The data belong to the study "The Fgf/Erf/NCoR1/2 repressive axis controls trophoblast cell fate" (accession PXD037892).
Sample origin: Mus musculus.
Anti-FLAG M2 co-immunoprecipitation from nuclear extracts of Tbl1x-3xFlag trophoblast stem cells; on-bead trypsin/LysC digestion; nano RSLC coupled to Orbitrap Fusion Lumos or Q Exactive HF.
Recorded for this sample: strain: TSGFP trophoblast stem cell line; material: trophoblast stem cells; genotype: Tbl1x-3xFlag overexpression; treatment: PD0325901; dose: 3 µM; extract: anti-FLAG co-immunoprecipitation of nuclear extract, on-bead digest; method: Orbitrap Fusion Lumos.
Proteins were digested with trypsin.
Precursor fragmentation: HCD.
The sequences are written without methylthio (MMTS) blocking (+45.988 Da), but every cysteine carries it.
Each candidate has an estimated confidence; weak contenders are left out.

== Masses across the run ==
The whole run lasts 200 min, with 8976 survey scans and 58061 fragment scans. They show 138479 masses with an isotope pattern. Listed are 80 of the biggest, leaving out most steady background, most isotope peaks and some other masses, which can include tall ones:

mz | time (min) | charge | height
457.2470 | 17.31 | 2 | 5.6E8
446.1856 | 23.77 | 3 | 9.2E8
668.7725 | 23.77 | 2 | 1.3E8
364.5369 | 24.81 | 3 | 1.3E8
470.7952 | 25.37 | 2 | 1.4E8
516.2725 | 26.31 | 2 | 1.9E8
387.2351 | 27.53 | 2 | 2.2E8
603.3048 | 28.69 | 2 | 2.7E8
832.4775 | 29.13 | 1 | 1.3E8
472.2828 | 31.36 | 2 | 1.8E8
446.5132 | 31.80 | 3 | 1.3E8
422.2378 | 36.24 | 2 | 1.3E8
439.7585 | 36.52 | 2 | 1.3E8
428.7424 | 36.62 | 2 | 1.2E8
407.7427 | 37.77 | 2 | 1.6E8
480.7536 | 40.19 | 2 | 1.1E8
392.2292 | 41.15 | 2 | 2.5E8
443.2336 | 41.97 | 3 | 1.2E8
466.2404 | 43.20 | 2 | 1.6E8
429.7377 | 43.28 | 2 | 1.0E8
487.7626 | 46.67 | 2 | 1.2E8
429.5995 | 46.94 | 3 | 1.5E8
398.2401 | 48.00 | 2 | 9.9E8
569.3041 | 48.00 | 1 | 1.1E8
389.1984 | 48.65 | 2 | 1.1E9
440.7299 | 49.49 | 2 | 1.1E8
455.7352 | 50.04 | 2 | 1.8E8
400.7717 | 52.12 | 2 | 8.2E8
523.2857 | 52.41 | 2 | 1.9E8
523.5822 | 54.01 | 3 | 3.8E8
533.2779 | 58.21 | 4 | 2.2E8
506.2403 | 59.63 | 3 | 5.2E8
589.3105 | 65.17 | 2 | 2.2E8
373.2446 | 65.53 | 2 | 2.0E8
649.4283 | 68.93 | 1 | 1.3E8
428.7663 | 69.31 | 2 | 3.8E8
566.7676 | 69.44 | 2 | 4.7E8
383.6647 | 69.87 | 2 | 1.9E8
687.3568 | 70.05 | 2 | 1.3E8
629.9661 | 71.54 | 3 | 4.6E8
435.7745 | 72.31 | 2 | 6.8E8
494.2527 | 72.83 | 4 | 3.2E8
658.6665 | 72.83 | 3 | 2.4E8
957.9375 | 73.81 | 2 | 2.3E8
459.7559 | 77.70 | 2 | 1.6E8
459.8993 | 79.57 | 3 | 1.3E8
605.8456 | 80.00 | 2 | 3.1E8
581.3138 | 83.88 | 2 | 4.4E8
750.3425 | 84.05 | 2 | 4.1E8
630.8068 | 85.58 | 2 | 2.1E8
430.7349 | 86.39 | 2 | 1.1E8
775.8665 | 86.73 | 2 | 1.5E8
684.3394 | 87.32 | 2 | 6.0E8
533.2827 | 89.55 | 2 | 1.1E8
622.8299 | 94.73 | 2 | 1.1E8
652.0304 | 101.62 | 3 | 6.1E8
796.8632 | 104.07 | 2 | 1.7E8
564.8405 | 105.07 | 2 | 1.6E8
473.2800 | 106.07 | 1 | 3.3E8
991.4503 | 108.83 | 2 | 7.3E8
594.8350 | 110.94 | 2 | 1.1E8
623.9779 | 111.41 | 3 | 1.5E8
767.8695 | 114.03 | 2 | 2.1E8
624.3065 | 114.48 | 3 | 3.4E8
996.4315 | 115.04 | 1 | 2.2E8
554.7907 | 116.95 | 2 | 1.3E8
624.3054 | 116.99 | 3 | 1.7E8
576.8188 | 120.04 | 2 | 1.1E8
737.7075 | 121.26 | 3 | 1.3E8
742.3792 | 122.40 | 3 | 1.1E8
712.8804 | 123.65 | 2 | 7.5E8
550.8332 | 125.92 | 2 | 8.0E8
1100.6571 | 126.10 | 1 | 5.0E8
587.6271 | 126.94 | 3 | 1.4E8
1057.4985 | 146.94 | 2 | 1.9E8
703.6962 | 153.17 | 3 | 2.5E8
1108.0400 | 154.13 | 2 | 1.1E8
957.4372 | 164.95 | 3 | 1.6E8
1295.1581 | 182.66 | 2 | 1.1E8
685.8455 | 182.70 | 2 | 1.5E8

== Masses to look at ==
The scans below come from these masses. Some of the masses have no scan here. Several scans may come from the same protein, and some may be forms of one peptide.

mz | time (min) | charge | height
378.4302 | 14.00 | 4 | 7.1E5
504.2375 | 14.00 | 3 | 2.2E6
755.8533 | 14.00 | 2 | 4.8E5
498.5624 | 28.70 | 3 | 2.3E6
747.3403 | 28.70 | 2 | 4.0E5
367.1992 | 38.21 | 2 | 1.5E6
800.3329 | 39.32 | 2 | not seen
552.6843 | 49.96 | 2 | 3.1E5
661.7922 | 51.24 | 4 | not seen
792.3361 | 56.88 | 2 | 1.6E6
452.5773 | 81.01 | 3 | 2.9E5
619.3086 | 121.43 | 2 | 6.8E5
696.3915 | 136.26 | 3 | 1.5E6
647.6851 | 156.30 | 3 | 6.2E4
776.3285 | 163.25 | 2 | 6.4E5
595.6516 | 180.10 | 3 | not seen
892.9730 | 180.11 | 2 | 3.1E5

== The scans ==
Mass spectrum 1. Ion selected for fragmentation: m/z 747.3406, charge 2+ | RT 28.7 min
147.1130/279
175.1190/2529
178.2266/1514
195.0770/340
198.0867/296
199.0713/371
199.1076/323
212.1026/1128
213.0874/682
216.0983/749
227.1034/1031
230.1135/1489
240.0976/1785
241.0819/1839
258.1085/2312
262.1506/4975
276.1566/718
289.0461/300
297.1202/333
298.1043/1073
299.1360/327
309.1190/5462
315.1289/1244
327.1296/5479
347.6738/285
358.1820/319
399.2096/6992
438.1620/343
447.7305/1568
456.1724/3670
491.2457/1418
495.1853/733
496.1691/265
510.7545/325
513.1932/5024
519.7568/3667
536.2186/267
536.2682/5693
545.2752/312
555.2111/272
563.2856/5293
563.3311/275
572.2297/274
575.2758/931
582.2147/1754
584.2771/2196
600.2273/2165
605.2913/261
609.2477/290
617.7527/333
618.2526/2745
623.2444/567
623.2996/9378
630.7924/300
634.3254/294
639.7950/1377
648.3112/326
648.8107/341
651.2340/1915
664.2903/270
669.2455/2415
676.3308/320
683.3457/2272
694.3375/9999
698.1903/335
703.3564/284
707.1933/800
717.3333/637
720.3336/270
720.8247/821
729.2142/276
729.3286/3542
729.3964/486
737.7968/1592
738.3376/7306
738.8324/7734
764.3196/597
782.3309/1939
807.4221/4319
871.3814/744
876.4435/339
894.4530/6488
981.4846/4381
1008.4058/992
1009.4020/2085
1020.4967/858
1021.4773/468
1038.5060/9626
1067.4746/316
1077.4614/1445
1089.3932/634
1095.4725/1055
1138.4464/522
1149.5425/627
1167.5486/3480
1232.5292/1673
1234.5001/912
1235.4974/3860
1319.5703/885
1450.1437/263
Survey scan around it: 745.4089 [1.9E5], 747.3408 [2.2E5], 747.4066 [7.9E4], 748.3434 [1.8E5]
Putative peptide: (pyro)-QSQEGSSLASHHSR, 99%
Peak annotations: 175.1190 [y1 +R], 262.1506 [y2 +S], 399.2096 [y3 +H], 536.2682 [y4 +H], 623.2996 [y5 +S], 694.3375 [y6 +A], 807.4221 [y7 +L], 894.4530 [y8 +S], 447.7305 [y8++], 981.4846 [y9 +S], 491.2457 [y9++], 1038.5060 [y10 +G], 519.7568 [y10++], 1167.5486 [y11 +E], 584.2771 [y11++], 648.3112 [y12++ +Q], 199.0713 [b2 +(pyro)-QS], 327.1296 [b3 +Q], 456.1724 [b4 +E], 513.1932 [b5 +G], 600.2273 [b6 +S], 871.3814 [b9 +SLA], 1095.4725 [b11 +SH], 1232.5292 [b12 +H], 1319.5703 [b13 +S], 605.2913 [y5-H2O], 676.3308 [y6-H2O], 876.4435 [y8-H2O], 1020.4967 [y10-H2O], 1021.4773 [y10-NH3], 510.7545 [y10-H2O++], 1149.5425 [y11-H2O], 575.2758 [y11-H2O++], 639.7950 [y12-NH3++], 309.1190 [b3-H2O], 438.1620 [b4-H2O], 495.1853 [b5-H2O], 496.1691 [b5-NH3], 582.2147 [b6-H2O], 669.2455 [b7-H2O], 782.3309 [b8-H2O], 1077.4614 [b11-H2O], 299.1360 [a3], 572.2297 [a6], 1067.4746 [a11], 738.3376 [p-H2O++], 738.8324 [p-NH3++], 198.0867 [internal SQ-H2O], 216.0983 [internal SQ], 230.1135 [internal QE-CO], 240.0976 [internal QE-H2O], 258.1085 [internal QE], 297.1202 [internal QEG-H2O], 315.1289 [internal QEG], 648.8107 [y12++ iso1]

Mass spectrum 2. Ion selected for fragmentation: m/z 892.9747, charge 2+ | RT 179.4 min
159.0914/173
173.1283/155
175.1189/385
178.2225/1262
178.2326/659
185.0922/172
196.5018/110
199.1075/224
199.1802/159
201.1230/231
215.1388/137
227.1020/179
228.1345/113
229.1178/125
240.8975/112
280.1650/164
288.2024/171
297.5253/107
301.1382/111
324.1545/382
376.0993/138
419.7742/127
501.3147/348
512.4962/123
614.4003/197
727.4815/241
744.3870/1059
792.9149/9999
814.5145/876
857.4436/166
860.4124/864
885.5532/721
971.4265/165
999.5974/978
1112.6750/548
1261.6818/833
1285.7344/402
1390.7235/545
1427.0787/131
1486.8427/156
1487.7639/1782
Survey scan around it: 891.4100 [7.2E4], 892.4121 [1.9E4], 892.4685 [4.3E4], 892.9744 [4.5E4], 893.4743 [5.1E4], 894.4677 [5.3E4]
Putative peptide: LSPPECLNASLLGGVLR, 99%
Peak annotations: 175.1189 [y1 +R], 288.2024 [y2 +L], 501.3147 [y5 +GGV], 614.4003 [y6 +L], 727.4815 [y7 +L], 814.5145 [y8 +S], 885.5532 [y9 +A], 999.5974 [y10 +N], 1112.6750 [y11 +L], 1261.6818 [y12 +C], 1390.7235 [y13 +E], 1487.7639 [y14 +P], 744.3870 [y14++], 792.9149 [y15++ +P], 201.1230 [b2 +LS], 971.4265 [b9], 280.1650 [b3-H2O], 173.1283 [a2], 185.0922 [internal SP], 199.1075 [internal PE-CO], 227.1020 [internal PE], 228.1345 [internal LN], 324.1545 [internal PPE], 376.0993 [internal PEC]

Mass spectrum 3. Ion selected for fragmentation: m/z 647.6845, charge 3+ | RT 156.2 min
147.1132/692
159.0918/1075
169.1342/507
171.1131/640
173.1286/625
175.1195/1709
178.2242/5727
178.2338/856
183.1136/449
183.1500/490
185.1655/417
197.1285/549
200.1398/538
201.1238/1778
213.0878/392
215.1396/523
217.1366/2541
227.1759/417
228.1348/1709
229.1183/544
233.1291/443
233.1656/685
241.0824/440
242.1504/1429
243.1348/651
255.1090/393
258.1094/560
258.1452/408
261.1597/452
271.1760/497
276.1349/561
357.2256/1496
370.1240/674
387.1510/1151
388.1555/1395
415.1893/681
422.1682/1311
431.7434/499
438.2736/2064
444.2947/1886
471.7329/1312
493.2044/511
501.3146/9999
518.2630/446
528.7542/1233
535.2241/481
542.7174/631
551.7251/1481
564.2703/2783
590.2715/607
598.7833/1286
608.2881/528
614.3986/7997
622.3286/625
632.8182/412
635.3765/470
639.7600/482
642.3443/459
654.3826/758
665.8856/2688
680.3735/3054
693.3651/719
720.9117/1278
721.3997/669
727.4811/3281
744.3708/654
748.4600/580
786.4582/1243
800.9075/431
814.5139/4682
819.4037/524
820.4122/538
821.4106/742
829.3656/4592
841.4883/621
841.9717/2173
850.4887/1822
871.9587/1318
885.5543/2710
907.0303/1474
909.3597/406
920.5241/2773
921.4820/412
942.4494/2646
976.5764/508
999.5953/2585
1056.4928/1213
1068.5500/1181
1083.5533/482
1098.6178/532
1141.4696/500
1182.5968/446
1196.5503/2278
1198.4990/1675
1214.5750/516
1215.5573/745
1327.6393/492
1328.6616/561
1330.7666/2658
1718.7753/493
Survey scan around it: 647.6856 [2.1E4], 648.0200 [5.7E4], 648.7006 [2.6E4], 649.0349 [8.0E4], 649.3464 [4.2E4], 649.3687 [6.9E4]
Compared with scan 2, the neutral mass is about 156.10 Da heavier. The peaks in common include that scan's y1, y5, y6, y7, y8, y9 and y10. Shifted by that mass: scan 2's b2 to 357.2256 (b3 here), y2 to 444.2947 (y4 here).
Putative peptide: RLSPPECLNASLLGGVLR, 99%
Peak annotations: 175.1195 [y1 +R], 444.2947 [y4 +GVL], 501.3146 [y5 +G], 614.3986 [y6 +L], 727.4811 [y7 +L], 814.5139 [y8 +S], 885.5543 [y9 +A], 999.5953 [y10 +N], 357.2256 [b3 +RLS], 680.3735 [b6 +PPE], 829.3656 [b7 +C], 415.1893 [b7++], 942.4494 [b8 +L], 471.7329 [b8++], 1056.4928 [b9 +N], 528.7542 [b9++], 564.2703 [b10++ +A], 1214.5750 [b11 +S], 1327.6393 [b12 +L], 271.1760 [y2-NH3], 622.3286 [y12-H2O++], 1196.5503 [b11-H2O], 598.7833 [b11-H2O++], 171.1131 [internal LG], 173.1286 [internal LS-CO], 183.1136 [internal LS-H2O], 200.1398 [internal LN-CO], 201.1238 [internal LS], 227.1759 [internal LL], 228.1348 [internal LN]

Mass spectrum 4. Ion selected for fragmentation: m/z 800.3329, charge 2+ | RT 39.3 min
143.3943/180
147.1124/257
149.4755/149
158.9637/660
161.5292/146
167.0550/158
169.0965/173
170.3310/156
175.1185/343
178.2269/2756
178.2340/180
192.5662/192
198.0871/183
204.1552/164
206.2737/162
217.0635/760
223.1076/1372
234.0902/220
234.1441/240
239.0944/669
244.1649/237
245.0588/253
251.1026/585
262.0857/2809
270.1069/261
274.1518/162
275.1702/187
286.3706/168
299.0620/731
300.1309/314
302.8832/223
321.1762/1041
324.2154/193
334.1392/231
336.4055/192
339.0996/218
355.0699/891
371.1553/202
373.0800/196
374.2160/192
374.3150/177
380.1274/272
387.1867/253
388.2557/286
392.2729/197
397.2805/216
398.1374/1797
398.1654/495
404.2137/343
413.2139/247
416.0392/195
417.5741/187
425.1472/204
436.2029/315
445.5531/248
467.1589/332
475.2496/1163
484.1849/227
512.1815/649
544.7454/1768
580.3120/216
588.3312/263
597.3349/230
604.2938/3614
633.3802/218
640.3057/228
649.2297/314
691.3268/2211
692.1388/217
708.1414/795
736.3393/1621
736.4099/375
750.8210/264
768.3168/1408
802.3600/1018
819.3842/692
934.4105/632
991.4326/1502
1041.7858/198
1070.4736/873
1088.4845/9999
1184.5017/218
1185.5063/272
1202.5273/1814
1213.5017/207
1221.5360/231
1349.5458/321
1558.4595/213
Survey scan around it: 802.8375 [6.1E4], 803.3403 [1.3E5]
Putative peptide: SYM(ox)NPGDQSPADSSK, 99%
Peak annotations: 147.1124 [y1 +K], 234.1441 [y2 +S], 321.1762 [y3 +S], 436.2029 [y4 +D], 604.2938 [y6 +PA], 691.3268 [y7 +S], 819.3842 [y8 +Q], 934.4105 [y9 +D], 991.4326 [y10 +G], 1088.4845 [y11 +P], 544.7454 [y11++], 1202.5273 [y12 +N], 251.1026 [b2 +SY], 398.1374 [b3 +M(ox)], 512.1815 [b4 +N], 802.3600 [y8-NH3], 1070.4736 [y11-H2O], 1185.5063 [y12-NH3], 334.1392 [b3-CH4SO], 380.1274 [b3-H2O], 649.2297 [b6-NH3], 223.1076 [a2], 484.1849 [a4], 169.0965 [internal PA], 234.0902 [internal M(ox)N-CO], 262.0857 [internal M(ox)N], 270.1069 [internal PGD], 371.1553 [internal SPAD], 398.1654 [internal PGDQ], 425.1472 [internal YM(ox)N]

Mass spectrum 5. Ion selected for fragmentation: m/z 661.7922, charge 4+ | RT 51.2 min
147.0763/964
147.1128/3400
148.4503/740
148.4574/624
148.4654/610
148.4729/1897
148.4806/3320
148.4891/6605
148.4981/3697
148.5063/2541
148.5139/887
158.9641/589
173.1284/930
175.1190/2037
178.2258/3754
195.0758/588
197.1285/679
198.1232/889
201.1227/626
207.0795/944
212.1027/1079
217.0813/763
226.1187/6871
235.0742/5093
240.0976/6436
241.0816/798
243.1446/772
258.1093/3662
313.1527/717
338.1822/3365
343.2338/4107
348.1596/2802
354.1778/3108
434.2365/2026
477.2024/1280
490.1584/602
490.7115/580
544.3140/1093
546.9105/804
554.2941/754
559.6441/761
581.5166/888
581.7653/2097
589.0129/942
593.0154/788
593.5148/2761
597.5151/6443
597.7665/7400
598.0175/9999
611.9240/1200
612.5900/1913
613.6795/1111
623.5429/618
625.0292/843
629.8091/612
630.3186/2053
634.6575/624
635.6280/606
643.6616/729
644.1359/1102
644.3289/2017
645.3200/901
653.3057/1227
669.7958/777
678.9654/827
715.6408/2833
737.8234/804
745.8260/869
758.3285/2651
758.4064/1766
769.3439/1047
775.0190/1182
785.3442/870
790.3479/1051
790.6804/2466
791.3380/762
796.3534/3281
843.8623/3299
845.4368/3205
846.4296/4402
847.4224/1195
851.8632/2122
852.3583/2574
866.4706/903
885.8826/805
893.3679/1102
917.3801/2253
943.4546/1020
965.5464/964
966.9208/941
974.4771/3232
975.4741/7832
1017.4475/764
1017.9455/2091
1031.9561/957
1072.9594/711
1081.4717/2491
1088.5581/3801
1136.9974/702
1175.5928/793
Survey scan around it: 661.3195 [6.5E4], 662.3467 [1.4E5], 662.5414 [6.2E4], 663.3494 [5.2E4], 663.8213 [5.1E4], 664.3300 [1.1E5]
Putative peptide: EQPQQTVMPDHSQSASHM(ox)ETTMK, 55%; or EQPQQTVMPDHSQSASHMETTM(ox)K, 30%
Peak annotations (top candidate): 147.1128 [y1 +K], 490.7115 [y8++], 745.8260 [y13++], 851.8632 [y15++ +PD], 917.3801 [y16++ +M], 611.9240 [y16+++], 966.9208 [y17++ +V], 1017.4475 [y18++ +T], 1081.4717 [y19++ +Q], 796.3534 [y21+++ +PQ], 597.5151 [y21++++], 258.1093 [b2 +EQ], 1072.9594 [y19-NH3++], 1136.9974 [y20-NH3++], 240.0976 [b2-H2O], 241.0816 [b2-NH3], 597.7665 [y21++++ iso1], 598.0175 [y21++++ iso2], 852.3583 [y15++ iso1]

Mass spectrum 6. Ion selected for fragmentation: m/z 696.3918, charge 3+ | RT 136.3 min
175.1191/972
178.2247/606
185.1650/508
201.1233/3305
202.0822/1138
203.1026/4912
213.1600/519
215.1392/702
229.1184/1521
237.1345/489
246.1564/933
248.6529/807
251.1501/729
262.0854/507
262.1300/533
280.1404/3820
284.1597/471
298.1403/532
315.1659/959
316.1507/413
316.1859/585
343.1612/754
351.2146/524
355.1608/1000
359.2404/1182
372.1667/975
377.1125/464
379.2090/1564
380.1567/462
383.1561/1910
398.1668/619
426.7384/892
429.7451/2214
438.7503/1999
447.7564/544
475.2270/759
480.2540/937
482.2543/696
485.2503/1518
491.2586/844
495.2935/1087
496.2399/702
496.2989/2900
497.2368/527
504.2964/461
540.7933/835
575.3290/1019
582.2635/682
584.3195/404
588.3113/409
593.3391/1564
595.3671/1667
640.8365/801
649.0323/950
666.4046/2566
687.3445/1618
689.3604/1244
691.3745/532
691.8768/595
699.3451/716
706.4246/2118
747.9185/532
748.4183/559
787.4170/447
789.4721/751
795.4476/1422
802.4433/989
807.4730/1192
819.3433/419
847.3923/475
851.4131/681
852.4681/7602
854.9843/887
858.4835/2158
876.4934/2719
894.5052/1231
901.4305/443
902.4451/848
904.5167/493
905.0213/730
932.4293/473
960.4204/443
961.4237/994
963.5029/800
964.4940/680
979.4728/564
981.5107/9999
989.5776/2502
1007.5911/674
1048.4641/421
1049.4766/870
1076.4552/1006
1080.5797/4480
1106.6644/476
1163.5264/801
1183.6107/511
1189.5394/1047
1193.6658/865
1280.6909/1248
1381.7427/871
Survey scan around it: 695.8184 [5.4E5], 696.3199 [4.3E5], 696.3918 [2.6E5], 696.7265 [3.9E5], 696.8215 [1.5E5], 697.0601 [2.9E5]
Putative peptide: AAHVTLLTSLVEGEAVHLAR, 99%
Peak annotations: 175.1191 [y1 +R], 246.1564 [y2 +A], 359.2404 [y3 +L], 496.2989 [y4 +H], 248.6529 [y4++], 595.3671 [y5 +V], 666.4046 [y6 +A], 795.4476 [y7 +E], 852.4681 [y8 +G], 426.7384 [y8++], 981.5107 [y9 +E], 491.2586 [y9++], 1080.5797 [y10 +V], 540.7933 [y10++], 1193.6658 [y11 +L], 1280.6909 [y12 +S], 1381.7427 [y13 +T], 691.3745 [y13++], 747.9185 [y14++ +L], 854.9843 [y16++ +TL], 904.5167 [y17++ +V], 649.0323 [y18+++ +H], 280.1404 [b3 +AAH], 379.2090 [b4 +V], 480.2540 [b5 +T], 593.3391 [b6 +L], 706.4246 [b7 +L], 807.4730 [b8 +T], 894.5052 [b9 +S], 447.7564 [b9++], 1007.5911 [b10 +L], 504.2964 [b10++], 1106.6644 [b11 +V], 963.5029 [y9-H2O], 482.2543 [y9-H2O++], 262.1300 [b3-H2O], 575.3290 [b6-H2O], 876.4934 [b9-H2O], 438.7503 [b9-H2O++], 989.5776 [b10-H2O], 495.2935 [b10-H2O++], 351.2146 [a4], 185.1650 [internal LV-CO], 201.1233 [internal VT], 213.1600 [internal LV], 215.1392 [internal TL], 229.1184 [internal VE], 237.1345 [internal HV], 251.1501 [internal HL], 691.8768 [y13++ iso1], 748.4183 [y14++ iso1], 905.0213 [y17++ iso1]

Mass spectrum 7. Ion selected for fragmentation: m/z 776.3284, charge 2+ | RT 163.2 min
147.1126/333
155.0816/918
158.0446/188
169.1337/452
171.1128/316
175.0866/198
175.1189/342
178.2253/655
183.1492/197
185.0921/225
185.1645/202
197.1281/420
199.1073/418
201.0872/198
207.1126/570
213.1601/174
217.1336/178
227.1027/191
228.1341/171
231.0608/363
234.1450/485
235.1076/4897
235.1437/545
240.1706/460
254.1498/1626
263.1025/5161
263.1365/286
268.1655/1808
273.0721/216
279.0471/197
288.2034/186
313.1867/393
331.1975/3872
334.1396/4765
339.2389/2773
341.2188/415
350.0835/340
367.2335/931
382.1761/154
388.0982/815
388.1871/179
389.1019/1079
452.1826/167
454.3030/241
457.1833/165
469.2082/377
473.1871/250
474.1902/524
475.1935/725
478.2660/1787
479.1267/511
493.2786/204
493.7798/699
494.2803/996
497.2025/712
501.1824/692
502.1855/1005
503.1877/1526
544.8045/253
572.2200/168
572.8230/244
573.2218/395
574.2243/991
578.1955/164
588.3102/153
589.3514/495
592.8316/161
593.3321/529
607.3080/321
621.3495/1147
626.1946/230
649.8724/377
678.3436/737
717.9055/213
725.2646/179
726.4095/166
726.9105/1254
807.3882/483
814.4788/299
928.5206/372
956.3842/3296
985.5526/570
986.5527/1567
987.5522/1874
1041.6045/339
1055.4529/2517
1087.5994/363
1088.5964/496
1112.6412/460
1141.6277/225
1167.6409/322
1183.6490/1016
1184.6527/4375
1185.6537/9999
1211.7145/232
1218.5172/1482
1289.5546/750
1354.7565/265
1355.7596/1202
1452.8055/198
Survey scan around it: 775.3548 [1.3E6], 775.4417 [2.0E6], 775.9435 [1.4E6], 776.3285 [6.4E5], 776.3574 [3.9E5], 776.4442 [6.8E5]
Putative peptide: DFAYVCEAEFPSK, 99%
Peak annotations: 147.1126 [y1 +K], 234.1450 [y2 +S], 331.1975 [y3 +P], 478.2660 [y4 +F], 607.3080 [y5 +E], 678.3436 [y6 +A], 807.3882 [y7 +E], 956.3842 [y8 +C], 1055.4529 [y9 +V], 1218.5172 [y10 +Y], 1289.5546 [y11 +A], 263.1025 [b2 +DF], 334.1396 [b3 +A], 497.2025 [b4 +Y], 313.1867 [y3-H2O], 235.1076 [a2], 469.2082 [a4], 350.0835 [internal CEA], 382.1761 [internal FAY], 479.1267 [internal CEAE]
Probable second peptide in the scan: VPGLPTPIENMILR, 2+, precursor 775.44. Ions: 175.1189 [y1], 197.1281 [b2], 254.1498 [b3], 288.2034 [y2], 367.2335 [b4], 985.5526 [y8], 1183.6490 [y10]

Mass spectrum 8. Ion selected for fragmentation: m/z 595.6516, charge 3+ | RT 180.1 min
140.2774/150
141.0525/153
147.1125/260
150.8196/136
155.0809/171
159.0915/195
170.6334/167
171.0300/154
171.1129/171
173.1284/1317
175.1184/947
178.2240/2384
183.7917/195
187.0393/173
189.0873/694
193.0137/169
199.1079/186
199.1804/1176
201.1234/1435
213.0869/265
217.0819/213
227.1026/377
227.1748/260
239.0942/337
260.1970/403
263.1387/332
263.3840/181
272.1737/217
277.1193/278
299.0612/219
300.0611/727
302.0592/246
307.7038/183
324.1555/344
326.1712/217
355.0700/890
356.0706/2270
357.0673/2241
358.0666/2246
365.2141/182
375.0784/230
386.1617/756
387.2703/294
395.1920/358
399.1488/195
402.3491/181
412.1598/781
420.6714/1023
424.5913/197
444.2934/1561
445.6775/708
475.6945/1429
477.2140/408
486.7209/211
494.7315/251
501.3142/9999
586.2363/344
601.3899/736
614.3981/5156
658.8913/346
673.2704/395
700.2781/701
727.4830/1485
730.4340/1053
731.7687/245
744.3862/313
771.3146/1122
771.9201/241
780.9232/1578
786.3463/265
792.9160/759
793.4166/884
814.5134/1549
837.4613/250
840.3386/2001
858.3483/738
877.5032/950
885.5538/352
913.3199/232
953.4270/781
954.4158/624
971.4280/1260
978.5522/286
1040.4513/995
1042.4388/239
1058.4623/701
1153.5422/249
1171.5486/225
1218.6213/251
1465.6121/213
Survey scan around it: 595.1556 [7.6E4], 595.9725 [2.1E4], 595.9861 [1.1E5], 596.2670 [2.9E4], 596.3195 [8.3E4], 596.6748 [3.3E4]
Same neutral mass as scan 2, at another charge. The peaks in common include scan 2's y1, y5, y6, y7, y8, y9, y14++ and y15++.
Putative peptide: LSPPECLNASLLGGVLR, 99%
Peak annotations: 175.1184 [y1 +R], 387.2703 [y3 +VL], 444.2934 [y4 +G], 501.3142 [y5 +G], 614.3981 [y6 +L], 307.7038 [y6++], 727.4830 [y7 +L], 814.5134 [y8 +S], 885.5538 [y9 +A], 744.3862 [y14++], 792.9160 [y15++ +P], 201.1234 [b2 +LS], 673.2704 [b6], 786.3463 [b7 +L], 971.4280 [b9 +NA], 1058.4623 [b10 +S], 1171.5486 [b11 +L], 953.4270 [b9-H2O], 954.4158 [b9-NH3], 1040.4513 [b10-H2O], 1153.5422 [b11-H2O], 173.1284 [a2], 171.1129 [internal LG], 199.1079 [internal PE-CO], 199.1804 [internal LL-CO], 227.1026 [internal PE], 227.1748 [internal LL], 324.1555 [internal PPE], 586.2363 [internal PPECL], 700.2781 [internal PPECLN], 793.4166 [y15++ iso1]

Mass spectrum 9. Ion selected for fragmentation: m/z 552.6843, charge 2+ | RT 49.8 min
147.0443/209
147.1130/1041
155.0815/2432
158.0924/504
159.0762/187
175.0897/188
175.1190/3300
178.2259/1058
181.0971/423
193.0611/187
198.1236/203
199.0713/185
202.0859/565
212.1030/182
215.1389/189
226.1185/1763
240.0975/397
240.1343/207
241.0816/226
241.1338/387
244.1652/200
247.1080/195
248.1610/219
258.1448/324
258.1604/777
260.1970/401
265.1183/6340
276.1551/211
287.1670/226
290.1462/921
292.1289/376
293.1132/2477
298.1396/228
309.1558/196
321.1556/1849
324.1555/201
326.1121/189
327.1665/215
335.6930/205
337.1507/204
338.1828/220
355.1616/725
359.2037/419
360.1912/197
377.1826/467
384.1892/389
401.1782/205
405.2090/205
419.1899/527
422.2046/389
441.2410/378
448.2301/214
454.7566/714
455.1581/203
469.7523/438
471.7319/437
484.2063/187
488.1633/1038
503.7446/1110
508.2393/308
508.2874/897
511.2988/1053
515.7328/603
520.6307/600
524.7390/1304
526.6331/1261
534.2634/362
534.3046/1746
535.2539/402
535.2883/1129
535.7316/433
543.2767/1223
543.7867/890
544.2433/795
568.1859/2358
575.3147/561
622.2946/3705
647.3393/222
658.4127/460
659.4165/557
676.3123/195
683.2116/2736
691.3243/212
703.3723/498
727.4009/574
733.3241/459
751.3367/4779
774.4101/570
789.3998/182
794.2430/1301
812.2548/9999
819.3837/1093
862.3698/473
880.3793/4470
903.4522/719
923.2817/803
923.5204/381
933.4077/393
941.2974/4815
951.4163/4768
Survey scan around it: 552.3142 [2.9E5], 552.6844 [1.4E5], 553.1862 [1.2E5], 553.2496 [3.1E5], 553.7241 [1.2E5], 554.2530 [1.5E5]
Putative peptide: YEEDCEDR, 99%
Peak annotations: 175.1190 [y1 +R], 290.1462 [y2 +D], 419.1899 [y3 +E], 568.1859 [y4 +C], 683.2116 [y5 +D], 812.2548 [y6 +E], 941.2974 [y7 +E], 293.1132 [b2 +YE], 158.0924 [y1-NH3], 401.1782 [y3-H2O], 794.2430 [y6-H2O], 923.2817 [y7-H2O], 265.1183 [a2]
Probable second peptide in the scan: GPAEESSSWR, 2+, precursor 553.25. Ions: 155.0815 [b2], 226.1185 [b3], 355.1616 [b4], 448.2301 [y3], 484.2063 [b5], 622.2946 [y5], 751.3367 [y6], 880.3793 [y7], 951.4163 [y8]

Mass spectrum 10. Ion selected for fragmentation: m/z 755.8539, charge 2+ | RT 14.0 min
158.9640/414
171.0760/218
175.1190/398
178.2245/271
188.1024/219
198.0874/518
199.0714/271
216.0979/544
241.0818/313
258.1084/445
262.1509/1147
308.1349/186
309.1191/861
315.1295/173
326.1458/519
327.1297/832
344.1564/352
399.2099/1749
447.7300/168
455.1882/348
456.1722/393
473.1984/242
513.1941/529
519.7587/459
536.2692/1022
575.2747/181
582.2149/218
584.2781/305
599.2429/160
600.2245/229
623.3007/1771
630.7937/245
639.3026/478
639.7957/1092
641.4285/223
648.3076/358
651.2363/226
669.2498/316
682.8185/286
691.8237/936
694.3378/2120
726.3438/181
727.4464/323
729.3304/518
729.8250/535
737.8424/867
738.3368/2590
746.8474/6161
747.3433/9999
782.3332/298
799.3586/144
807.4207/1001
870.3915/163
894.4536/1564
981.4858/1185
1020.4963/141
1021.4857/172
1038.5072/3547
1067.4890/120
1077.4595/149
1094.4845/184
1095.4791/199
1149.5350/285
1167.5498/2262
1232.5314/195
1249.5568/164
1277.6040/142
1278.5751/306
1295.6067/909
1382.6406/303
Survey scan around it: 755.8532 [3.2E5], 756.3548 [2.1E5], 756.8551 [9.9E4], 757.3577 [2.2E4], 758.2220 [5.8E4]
Against scan 1, the neutral mass is about 17.03 Da heavier. Recurring here: scan 1's y8, y8++, y9, y10, y10++, y11, y11++ and y12++. Shifted by that mass: that scan's b2 to 216.0979, b3 to 344.1564, b4 to 473.1984, b12 to 1249.5568.
Putative peptide: QSQEGSSLASHHSR, 99%
Peak annotations: 175.1190 [y1 +R], 262.1509 [y2 +S], 399.2099 [y3 +H], 536.2692 [y4 +H], 623.3007 [y5 +S], 694.3378 [y6 +A], 807.4207 [y7 +L], 894.4536 [y8 +S], 447.7300 [y8++], 981.4858 [y9 +S], 1038.5072 [y10 +G], 519.7587 [y10++], 1167.5498 [y11 +E], 584.2781 [y11++], 1295.6067 [y12 +Q], 648.3076 [y12++], 1382.6406 [y13 +S], 691.8237 [y13++], 216.0979 [b2 +QS], 344.1564 [b3 +Q], 473.1984 [b4 +E], 1249.5568 [b12], 1020.4963 [y10-H2O], 1021.4857 [y10-NH3], 1149.5350 [y11-H2O], 575.2747 [y11-H2O++], 1277.6040 [y12-H2O], 1278.5751 [y12-NH3], 639.3026 [y12-H2O++], 639.7957 [y12-NH3++], 682.8185 [y13-H2O++], 198.0874 [b2-H2O], 199.0714 [b2-NH3], 326.1458 [b3-H2O], 327.1297 [b3-NH3], 455.1882 [b4-H2O], 456.1722 [b4-NH3], 513.1941 [b5-NH3], 599.2429 [b6-H2O], 600.2245 [b6-NH3], 799.3586 [b8-H2O], 870.3915 [b9-H2O], 1094.4845 [b11-H2O], 1095.4791 [b11-NH3], 1232.5314 [b12-NH3], 188.1024 [a2], 746.8474 [p-H2O++], 747.3433 [p-NH3++], 258.1084 [internal QE], 315.1295 [internal QEG]

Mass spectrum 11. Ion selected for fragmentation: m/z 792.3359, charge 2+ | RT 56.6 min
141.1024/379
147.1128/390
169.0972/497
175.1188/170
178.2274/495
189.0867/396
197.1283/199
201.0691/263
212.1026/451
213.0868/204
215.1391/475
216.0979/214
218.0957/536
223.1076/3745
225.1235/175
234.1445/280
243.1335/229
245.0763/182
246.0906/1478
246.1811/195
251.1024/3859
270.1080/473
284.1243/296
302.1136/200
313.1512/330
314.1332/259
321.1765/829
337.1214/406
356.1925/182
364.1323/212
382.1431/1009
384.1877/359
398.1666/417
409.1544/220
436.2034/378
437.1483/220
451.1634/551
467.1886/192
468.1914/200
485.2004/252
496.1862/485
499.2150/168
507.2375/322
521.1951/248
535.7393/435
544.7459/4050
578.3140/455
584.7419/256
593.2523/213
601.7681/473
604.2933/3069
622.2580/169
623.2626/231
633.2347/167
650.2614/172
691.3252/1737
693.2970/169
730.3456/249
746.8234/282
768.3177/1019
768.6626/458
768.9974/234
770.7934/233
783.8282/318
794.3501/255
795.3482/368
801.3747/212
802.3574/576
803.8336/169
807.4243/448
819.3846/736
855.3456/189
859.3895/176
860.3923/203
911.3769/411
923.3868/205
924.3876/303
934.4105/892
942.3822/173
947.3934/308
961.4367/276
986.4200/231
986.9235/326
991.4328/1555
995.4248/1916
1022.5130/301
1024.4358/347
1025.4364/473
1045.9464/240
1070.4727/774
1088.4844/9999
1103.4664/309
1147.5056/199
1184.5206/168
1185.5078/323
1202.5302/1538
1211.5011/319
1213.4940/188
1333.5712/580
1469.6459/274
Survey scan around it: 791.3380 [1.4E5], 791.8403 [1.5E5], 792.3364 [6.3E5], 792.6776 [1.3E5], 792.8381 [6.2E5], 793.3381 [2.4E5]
Compared with scan 4, this peptide measures about 15.99 Da lighter. The peaks in common include that scan's y6, y7, y8, y9, y10, y11, y11++ and y12. Shifted by that mass: scan 4's b3 to 382.1431, b4 to 496.1862.
Putative peptide: SYMNPGDQSPADSSK, 99%
Peak annotations: 147.1128 [y1 +K], 234.1445 [y2 +S], 321.1765 [y3 +S], 436.2034 [y4 +D], 507.2375 [y5 +A], 604.2933 [y6 +P], 691.3252 [y7 +S], 819.3846 [y8 +Q], 934.4105 [y9 +D], 991.4328 [y10 +G], 1088.4844 [y11 +P], 544.7459 [y11++], 1202.5302 [y12 +N], 601.7681 [y12++], 1333.5712 [y13 +M], 251.1024 [b2 +SY], 382.1431 [b3 +M], 496.1862 [b4 +N], 650.2614 [b6 +PG], 801.3747 [y8-H2O], 802.3574 [y8-NH3], 1070.4727 [y11-H2O], 535.7393 [y11-H2O++], 1184.5206 [y12-H2O], 1185.5078 [y12-NH3], 593.2523 [y12-NH3++], 364.1323 [b3-H2O], 633.2347 [b6-NH3], 223.1076 [a2], 468.1914 [a4], 783.8282 [p-NH3++], 141.1024 [internal PA-CO], 169.0972 [internal PA], 212.1026 [internal NP], 216.0979 [internal QS], 218.0957 [internal MN-CO], 246.0906 [internal MN], 270.1080 [internal PGD], 284.1243 [internal PAD], 313.1512 [internal QSP], 384.1877 [internal QSPA], 398.1666 [internal PGDQ], 409.1544 [internal YMN], 485.2004 [internal PGDQS]

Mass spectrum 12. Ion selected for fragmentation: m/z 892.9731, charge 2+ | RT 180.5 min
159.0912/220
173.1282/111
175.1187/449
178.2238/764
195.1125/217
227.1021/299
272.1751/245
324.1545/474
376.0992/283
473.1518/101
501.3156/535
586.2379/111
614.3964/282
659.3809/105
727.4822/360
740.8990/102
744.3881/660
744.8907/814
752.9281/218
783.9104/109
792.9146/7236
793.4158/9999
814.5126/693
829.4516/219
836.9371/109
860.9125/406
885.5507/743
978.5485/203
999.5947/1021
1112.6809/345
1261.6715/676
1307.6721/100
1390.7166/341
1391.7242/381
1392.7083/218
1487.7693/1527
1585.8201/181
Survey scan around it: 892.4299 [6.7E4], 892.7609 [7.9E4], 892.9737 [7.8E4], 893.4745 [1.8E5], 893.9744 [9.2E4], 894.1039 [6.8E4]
The same neutral mass as scan 8, in a different charge state and at about the same time. The peaks in common include that scan's y1, y5, y6, y7, y8, y9, y14++ and y15++.
Putative peptide: LSPPECLNASLLGGVLR, 99%
Peak annotations: 175.1187 [y1 +R], 501.3156 [y5], 614.3964 [y6 +L], 727.4822 [y7 +L], 814.5126 [y8 +S], 885.5507 [y9 +A], 999.5947 [y10 +N], 1112.6809 [y11 +L], 1261.6715 [y12 +C], 1390.7166 [y13 +E], 1487.7693 [y14 +P], 744.3881 [y14++], 792.9146 [y15++ +P], 783.9104 [y15-H2O++], 173.1282 [a2], 195.1125 [internal PP], 227.1021 [internal PE], 324.1545 [internal PPE], 376.0992 [internal PEC], 473.1518 [internal PPEC], 586.2379 [internal PPECL], 744.8907 [y14++ iso1], 793.4158 [y15++ iso1], 1391.7242 [y13 iso1]

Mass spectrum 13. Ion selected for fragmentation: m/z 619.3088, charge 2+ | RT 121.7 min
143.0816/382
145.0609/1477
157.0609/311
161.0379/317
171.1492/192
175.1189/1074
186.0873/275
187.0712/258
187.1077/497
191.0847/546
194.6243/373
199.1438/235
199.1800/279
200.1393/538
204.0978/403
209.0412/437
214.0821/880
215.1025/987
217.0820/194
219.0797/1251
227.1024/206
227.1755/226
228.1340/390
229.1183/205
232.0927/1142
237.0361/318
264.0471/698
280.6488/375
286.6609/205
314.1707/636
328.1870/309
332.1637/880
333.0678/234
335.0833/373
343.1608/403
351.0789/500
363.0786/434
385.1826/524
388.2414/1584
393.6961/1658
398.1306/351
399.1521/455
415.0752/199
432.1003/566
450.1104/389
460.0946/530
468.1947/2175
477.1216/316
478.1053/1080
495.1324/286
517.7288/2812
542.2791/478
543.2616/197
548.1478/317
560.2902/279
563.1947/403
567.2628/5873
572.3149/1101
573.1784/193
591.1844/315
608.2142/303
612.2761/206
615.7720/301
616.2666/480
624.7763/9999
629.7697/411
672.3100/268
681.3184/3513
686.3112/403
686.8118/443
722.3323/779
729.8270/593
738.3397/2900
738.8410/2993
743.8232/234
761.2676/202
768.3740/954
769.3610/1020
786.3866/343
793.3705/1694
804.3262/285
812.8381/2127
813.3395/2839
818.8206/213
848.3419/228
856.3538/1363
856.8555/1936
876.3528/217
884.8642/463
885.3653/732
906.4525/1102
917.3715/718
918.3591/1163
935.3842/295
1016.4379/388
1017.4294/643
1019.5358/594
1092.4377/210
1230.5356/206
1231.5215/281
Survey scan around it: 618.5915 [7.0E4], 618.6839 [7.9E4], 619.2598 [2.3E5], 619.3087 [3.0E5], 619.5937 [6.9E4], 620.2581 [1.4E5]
Putative peptide: SMLLAAQQVCK, 90%
Peak annotations: 722.3323 [y6], 793.3705 [y7 +A], 906.4525 [y8 +L], 1019.5358 [y9 +L], 219.0797 [b2 +SM], 332.1637 [b3 +L], 191.0847 [a2]

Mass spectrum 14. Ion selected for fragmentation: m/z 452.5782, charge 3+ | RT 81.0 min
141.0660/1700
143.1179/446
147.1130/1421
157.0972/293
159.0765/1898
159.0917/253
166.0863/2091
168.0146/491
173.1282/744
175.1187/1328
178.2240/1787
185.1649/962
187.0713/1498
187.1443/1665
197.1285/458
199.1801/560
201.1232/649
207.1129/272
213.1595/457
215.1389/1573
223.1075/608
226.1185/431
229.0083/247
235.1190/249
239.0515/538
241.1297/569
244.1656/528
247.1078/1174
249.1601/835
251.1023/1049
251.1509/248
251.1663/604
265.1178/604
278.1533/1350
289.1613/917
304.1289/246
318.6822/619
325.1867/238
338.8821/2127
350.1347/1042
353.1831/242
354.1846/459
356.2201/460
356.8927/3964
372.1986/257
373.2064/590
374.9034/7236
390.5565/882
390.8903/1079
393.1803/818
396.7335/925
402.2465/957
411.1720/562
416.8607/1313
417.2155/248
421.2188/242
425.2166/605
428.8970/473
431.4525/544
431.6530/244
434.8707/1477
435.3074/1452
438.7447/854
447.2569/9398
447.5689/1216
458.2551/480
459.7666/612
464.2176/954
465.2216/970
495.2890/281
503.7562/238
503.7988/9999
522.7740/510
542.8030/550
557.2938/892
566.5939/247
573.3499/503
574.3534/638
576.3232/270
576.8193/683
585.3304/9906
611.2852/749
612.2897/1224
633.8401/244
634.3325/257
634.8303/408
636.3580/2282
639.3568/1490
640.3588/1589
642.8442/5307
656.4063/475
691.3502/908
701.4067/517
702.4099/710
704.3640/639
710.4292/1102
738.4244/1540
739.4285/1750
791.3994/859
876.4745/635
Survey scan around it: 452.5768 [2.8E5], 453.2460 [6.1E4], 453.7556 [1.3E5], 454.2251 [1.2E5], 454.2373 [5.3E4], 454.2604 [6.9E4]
Putative peptide: ADYLTRPHLGGR, 99%
Peak annotations: 175.1187 [y1 +R], 289.1613 [y3 +GG], 402.2465 [y4 +L], 636.3580 [y6 +PH], 318.6822 [y6++], 396.7335 [y7++ +R], 447.2569 [y8++ +T], 503.7988 [y9++ +L], 585.3304 [y10++ +Y], 390.5565 [y10+++], 642.8442 [y11++ +D], 428.8970 [y11+++], 187.0713 [b2 +AD], 350.1347 [b3 +Y], 876.4745 [y8-NH3], 438.7447 [y8-NH3++], 495.2890 [y9-NH3++], 576.3232 [y10-H2O++], 576.8193 [y10-NH3++], 633.8401 [y11-H2O++], 634.3325 [y11-NH3++], 159.0765 [a2], 187.1443 [internal LT-CO], 197.1285 [internal LT-H2O], 215.1389 [internal LT], 235.1190 [internal PH], 251.1509 [internal HL], 390.8903 [y10+++ iso1]

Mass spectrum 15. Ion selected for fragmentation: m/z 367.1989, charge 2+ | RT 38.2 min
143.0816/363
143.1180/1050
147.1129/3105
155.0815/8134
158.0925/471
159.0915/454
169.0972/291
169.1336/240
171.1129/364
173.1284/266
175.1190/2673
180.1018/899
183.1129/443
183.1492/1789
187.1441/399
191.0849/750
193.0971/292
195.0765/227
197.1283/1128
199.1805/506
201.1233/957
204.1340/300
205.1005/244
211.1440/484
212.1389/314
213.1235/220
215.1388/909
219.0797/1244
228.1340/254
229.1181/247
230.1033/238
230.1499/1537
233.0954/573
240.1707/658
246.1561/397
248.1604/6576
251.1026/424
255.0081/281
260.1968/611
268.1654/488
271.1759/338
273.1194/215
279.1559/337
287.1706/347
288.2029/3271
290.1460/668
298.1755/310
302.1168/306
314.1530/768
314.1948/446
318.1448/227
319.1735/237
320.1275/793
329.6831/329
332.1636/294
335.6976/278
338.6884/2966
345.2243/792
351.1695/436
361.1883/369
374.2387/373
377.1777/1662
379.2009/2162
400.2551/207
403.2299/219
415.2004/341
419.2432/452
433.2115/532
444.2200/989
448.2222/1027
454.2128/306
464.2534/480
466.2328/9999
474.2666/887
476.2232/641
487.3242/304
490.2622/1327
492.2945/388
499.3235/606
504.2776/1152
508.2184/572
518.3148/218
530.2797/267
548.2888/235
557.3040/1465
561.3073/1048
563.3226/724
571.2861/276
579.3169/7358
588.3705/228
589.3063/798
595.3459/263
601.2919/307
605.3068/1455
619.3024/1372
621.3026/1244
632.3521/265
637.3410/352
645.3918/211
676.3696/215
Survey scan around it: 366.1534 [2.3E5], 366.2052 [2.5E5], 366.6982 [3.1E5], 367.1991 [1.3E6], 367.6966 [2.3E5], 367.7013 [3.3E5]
Putative peptide: GPISMTK, 99%
Peak annotations: 147.1129 [y1 +K], 248.1604 [y2 +T], 379.2009 [y3 +M], 466.2328 [y4 +S], 579.3169 [y5 +I], 676.3696 [y6 +P], 338.6884 [y6++], 155.0815 [b2 +GP], 268.1654 [b3 +I], 230.1499 [y2-H2O], 361.1883 [y3-H2O], 448.2222 [y4-H2O], 561.3073 [y5-H2O], 329.6831 [y6-H2O++], 240.1707 [a3], 173.1284 [internal IS-CO], 183.1129 [internal IS-H2O], 183.1492 [internal PI-CO], 191.0849 [internal SM-CO], 201.1233 [internal IS], 205.1005 [internal MT-CO], 211.1440 [internal PI], 219.0797 [internal SM], 233.0954 [internal MT], 298.1755 [internal PIS], 302.1168 [internal SMT-H2O], 314.1530 [internal ISM-H2O], 320.1275 [internal SMT], 332.1636 [internal ISM], 433.2115 [internal ISMT]

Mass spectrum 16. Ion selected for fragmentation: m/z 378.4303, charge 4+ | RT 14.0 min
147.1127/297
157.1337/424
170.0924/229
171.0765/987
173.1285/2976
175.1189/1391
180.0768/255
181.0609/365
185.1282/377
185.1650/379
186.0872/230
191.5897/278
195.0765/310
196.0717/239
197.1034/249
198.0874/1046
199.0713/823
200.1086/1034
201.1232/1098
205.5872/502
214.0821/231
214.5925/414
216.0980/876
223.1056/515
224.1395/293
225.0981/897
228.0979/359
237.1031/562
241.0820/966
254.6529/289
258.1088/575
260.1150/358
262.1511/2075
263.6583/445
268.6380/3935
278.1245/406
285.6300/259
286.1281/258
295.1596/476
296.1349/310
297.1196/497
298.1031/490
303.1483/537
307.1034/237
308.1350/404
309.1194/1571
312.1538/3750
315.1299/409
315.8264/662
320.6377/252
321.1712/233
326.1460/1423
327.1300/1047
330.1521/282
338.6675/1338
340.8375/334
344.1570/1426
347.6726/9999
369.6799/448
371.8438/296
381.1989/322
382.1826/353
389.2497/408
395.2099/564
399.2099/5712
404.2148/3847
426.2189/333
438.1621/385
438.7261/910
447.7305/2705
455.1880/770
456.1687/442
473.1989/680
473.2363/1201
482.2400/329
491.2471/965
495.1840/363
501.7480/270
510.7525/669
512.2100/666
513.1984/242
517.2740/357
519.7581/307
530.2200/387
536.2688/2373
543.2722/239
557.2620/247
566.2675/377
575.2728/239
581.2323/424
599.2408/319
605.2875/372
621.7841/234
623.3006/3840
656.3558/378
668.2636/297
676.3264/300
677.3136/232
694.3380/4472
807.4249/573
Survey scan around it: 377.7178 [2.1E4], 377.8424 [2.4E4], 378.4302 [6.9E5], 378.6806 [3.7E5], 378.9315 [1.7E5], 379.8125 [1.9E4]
Same neutral mass as scan 10, at another charge and at about the same time. The peaks in common include that scan's y2, y3, y4, y5, y6, y7, y8++ and y10++.
Putative peptide: QSQEGSSLASHHSR, 99%
Peak annotations: 175.1189 [y1 +R], 262.1511 [y2 +S], 399.2099 [y3 +H], 200.1086 [y3++], 536.2688 [y4 +H], 268.6380 [y4++], 623.3006 [y5 +S], 312.1538 [y5++], 694.3380 [y6 +A], 347.6726 [y6++], 807.4249 [y7 +L], 404.2148 [y7++], 447.7305 [y8++ +S], 491.2471 [y9++ +S], 519.7581 [y10++ +G], 216.0980 [b2 +QS], 344.1570 [b3 +Q], 473.1989 [b4 +E], 530.2200 [b5 +G], 381.1989 [y3-H2O], 382.1826 [y3-NH3], 605.2875 [y5-H2O], 303.1483 [y5-H2O++], 676.3264 [y6-H2O], 677.3136 [y6-NH3], 338.6675 [y6-H2O++], 395.2099 [y7-H2O++], 438.7261 [y8-H2O++], 482.2400 [y9-H2O++], 510.7525 [y10-H2O++], 575.2728 [y11-H2O++], 198.0874 [b2-H2O], 199.0713 [b2-NH3], 326.1460 [b3-H2O], 327.1300 [b3-NH3], 455.1880 [b4-H2O], 456.1687 [b4-NH3], 512.2100 [b5-H2O], 513.1984 [b5-NH3], 599.2408 [b6-H2O], 157.1337 [internal LA-CO], 173.1285 [internal SL-CO], 185.1282 [internal LA], 197.1034 [internal SH-CO], 201.1232 [internal SL], 225.0981 [internal SH], 258.1088 [internal QE], 278.1245 [internal ASH-H2O], 296.1349 [internal ASH], 297.1196 [internal QEG-H2O], 315.1299 [internal QEG]

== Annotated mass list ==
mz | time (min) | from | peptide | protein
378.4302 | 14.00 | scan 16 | QSQEGSSLASHHSR | Tfap2c
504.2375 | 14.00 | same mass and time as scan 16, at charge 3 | QSQEGSSLASHHSR | Tfap2c
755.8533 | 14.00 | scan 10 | QSQEGSSLASHHSR | Tfap2c
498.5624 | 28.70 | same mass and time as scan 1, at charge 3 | (pyro)-QSQEGSSLASHHSR | Tfap2c
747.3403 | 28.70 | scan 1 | (pyro)-QSQEGSSLASHHSR | Tfap2c
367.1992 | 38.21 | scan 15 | GPISMTK | Tfap2c
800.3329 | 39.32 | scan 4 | SYM(ox)NPGDQSPADSSK | Tfap2c
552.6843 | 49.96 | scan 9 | YEEDCEDR | Tfap2c
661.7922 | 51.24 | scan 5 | EQPQQTVMPDHSQSASHM(ox)ETTMK (site uncertain) | Thoc5
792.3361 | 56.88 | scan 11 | SYMNPGDQSPADSSK | Tfap2c
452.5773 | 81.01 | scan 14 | ADYLTRPHLGGR | Tfap2c
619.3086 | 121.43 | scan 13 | SMLLAAQQVCK | Tfap2c
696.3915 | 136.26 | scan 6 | AAHVTLLTSLVEGEAVHLAR | Tfap2c
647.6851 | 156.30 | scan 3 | RLSPPECLNASLLGGVLR | Tfap2c (or a close relative)
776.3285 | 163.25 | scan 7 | DFAYVCEAEFPSK | Tfap2c
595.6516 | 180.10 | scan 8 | LSPPECLNASLLGGVLR | Tfap2c (or a close relative)
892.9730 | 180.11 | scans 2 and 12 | LSPPECLNASLLGGVLR | Tfap2c (or a close relative)

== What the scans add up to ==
- Scans 1, 2, 3, 4, 6, 7, 8, 9, 10, 11, 12, 13, 14, 15 and 16: 10 peptides of Transcription factor AP-2 gamma (Tfap2c, Q61312). These scans cover residues 11-18, 107-120, 195-201, 249-266, 295-327, 330-341, 349-359 and 425-439 of its 449 residues. 2 of the peptides could also come from a close relative.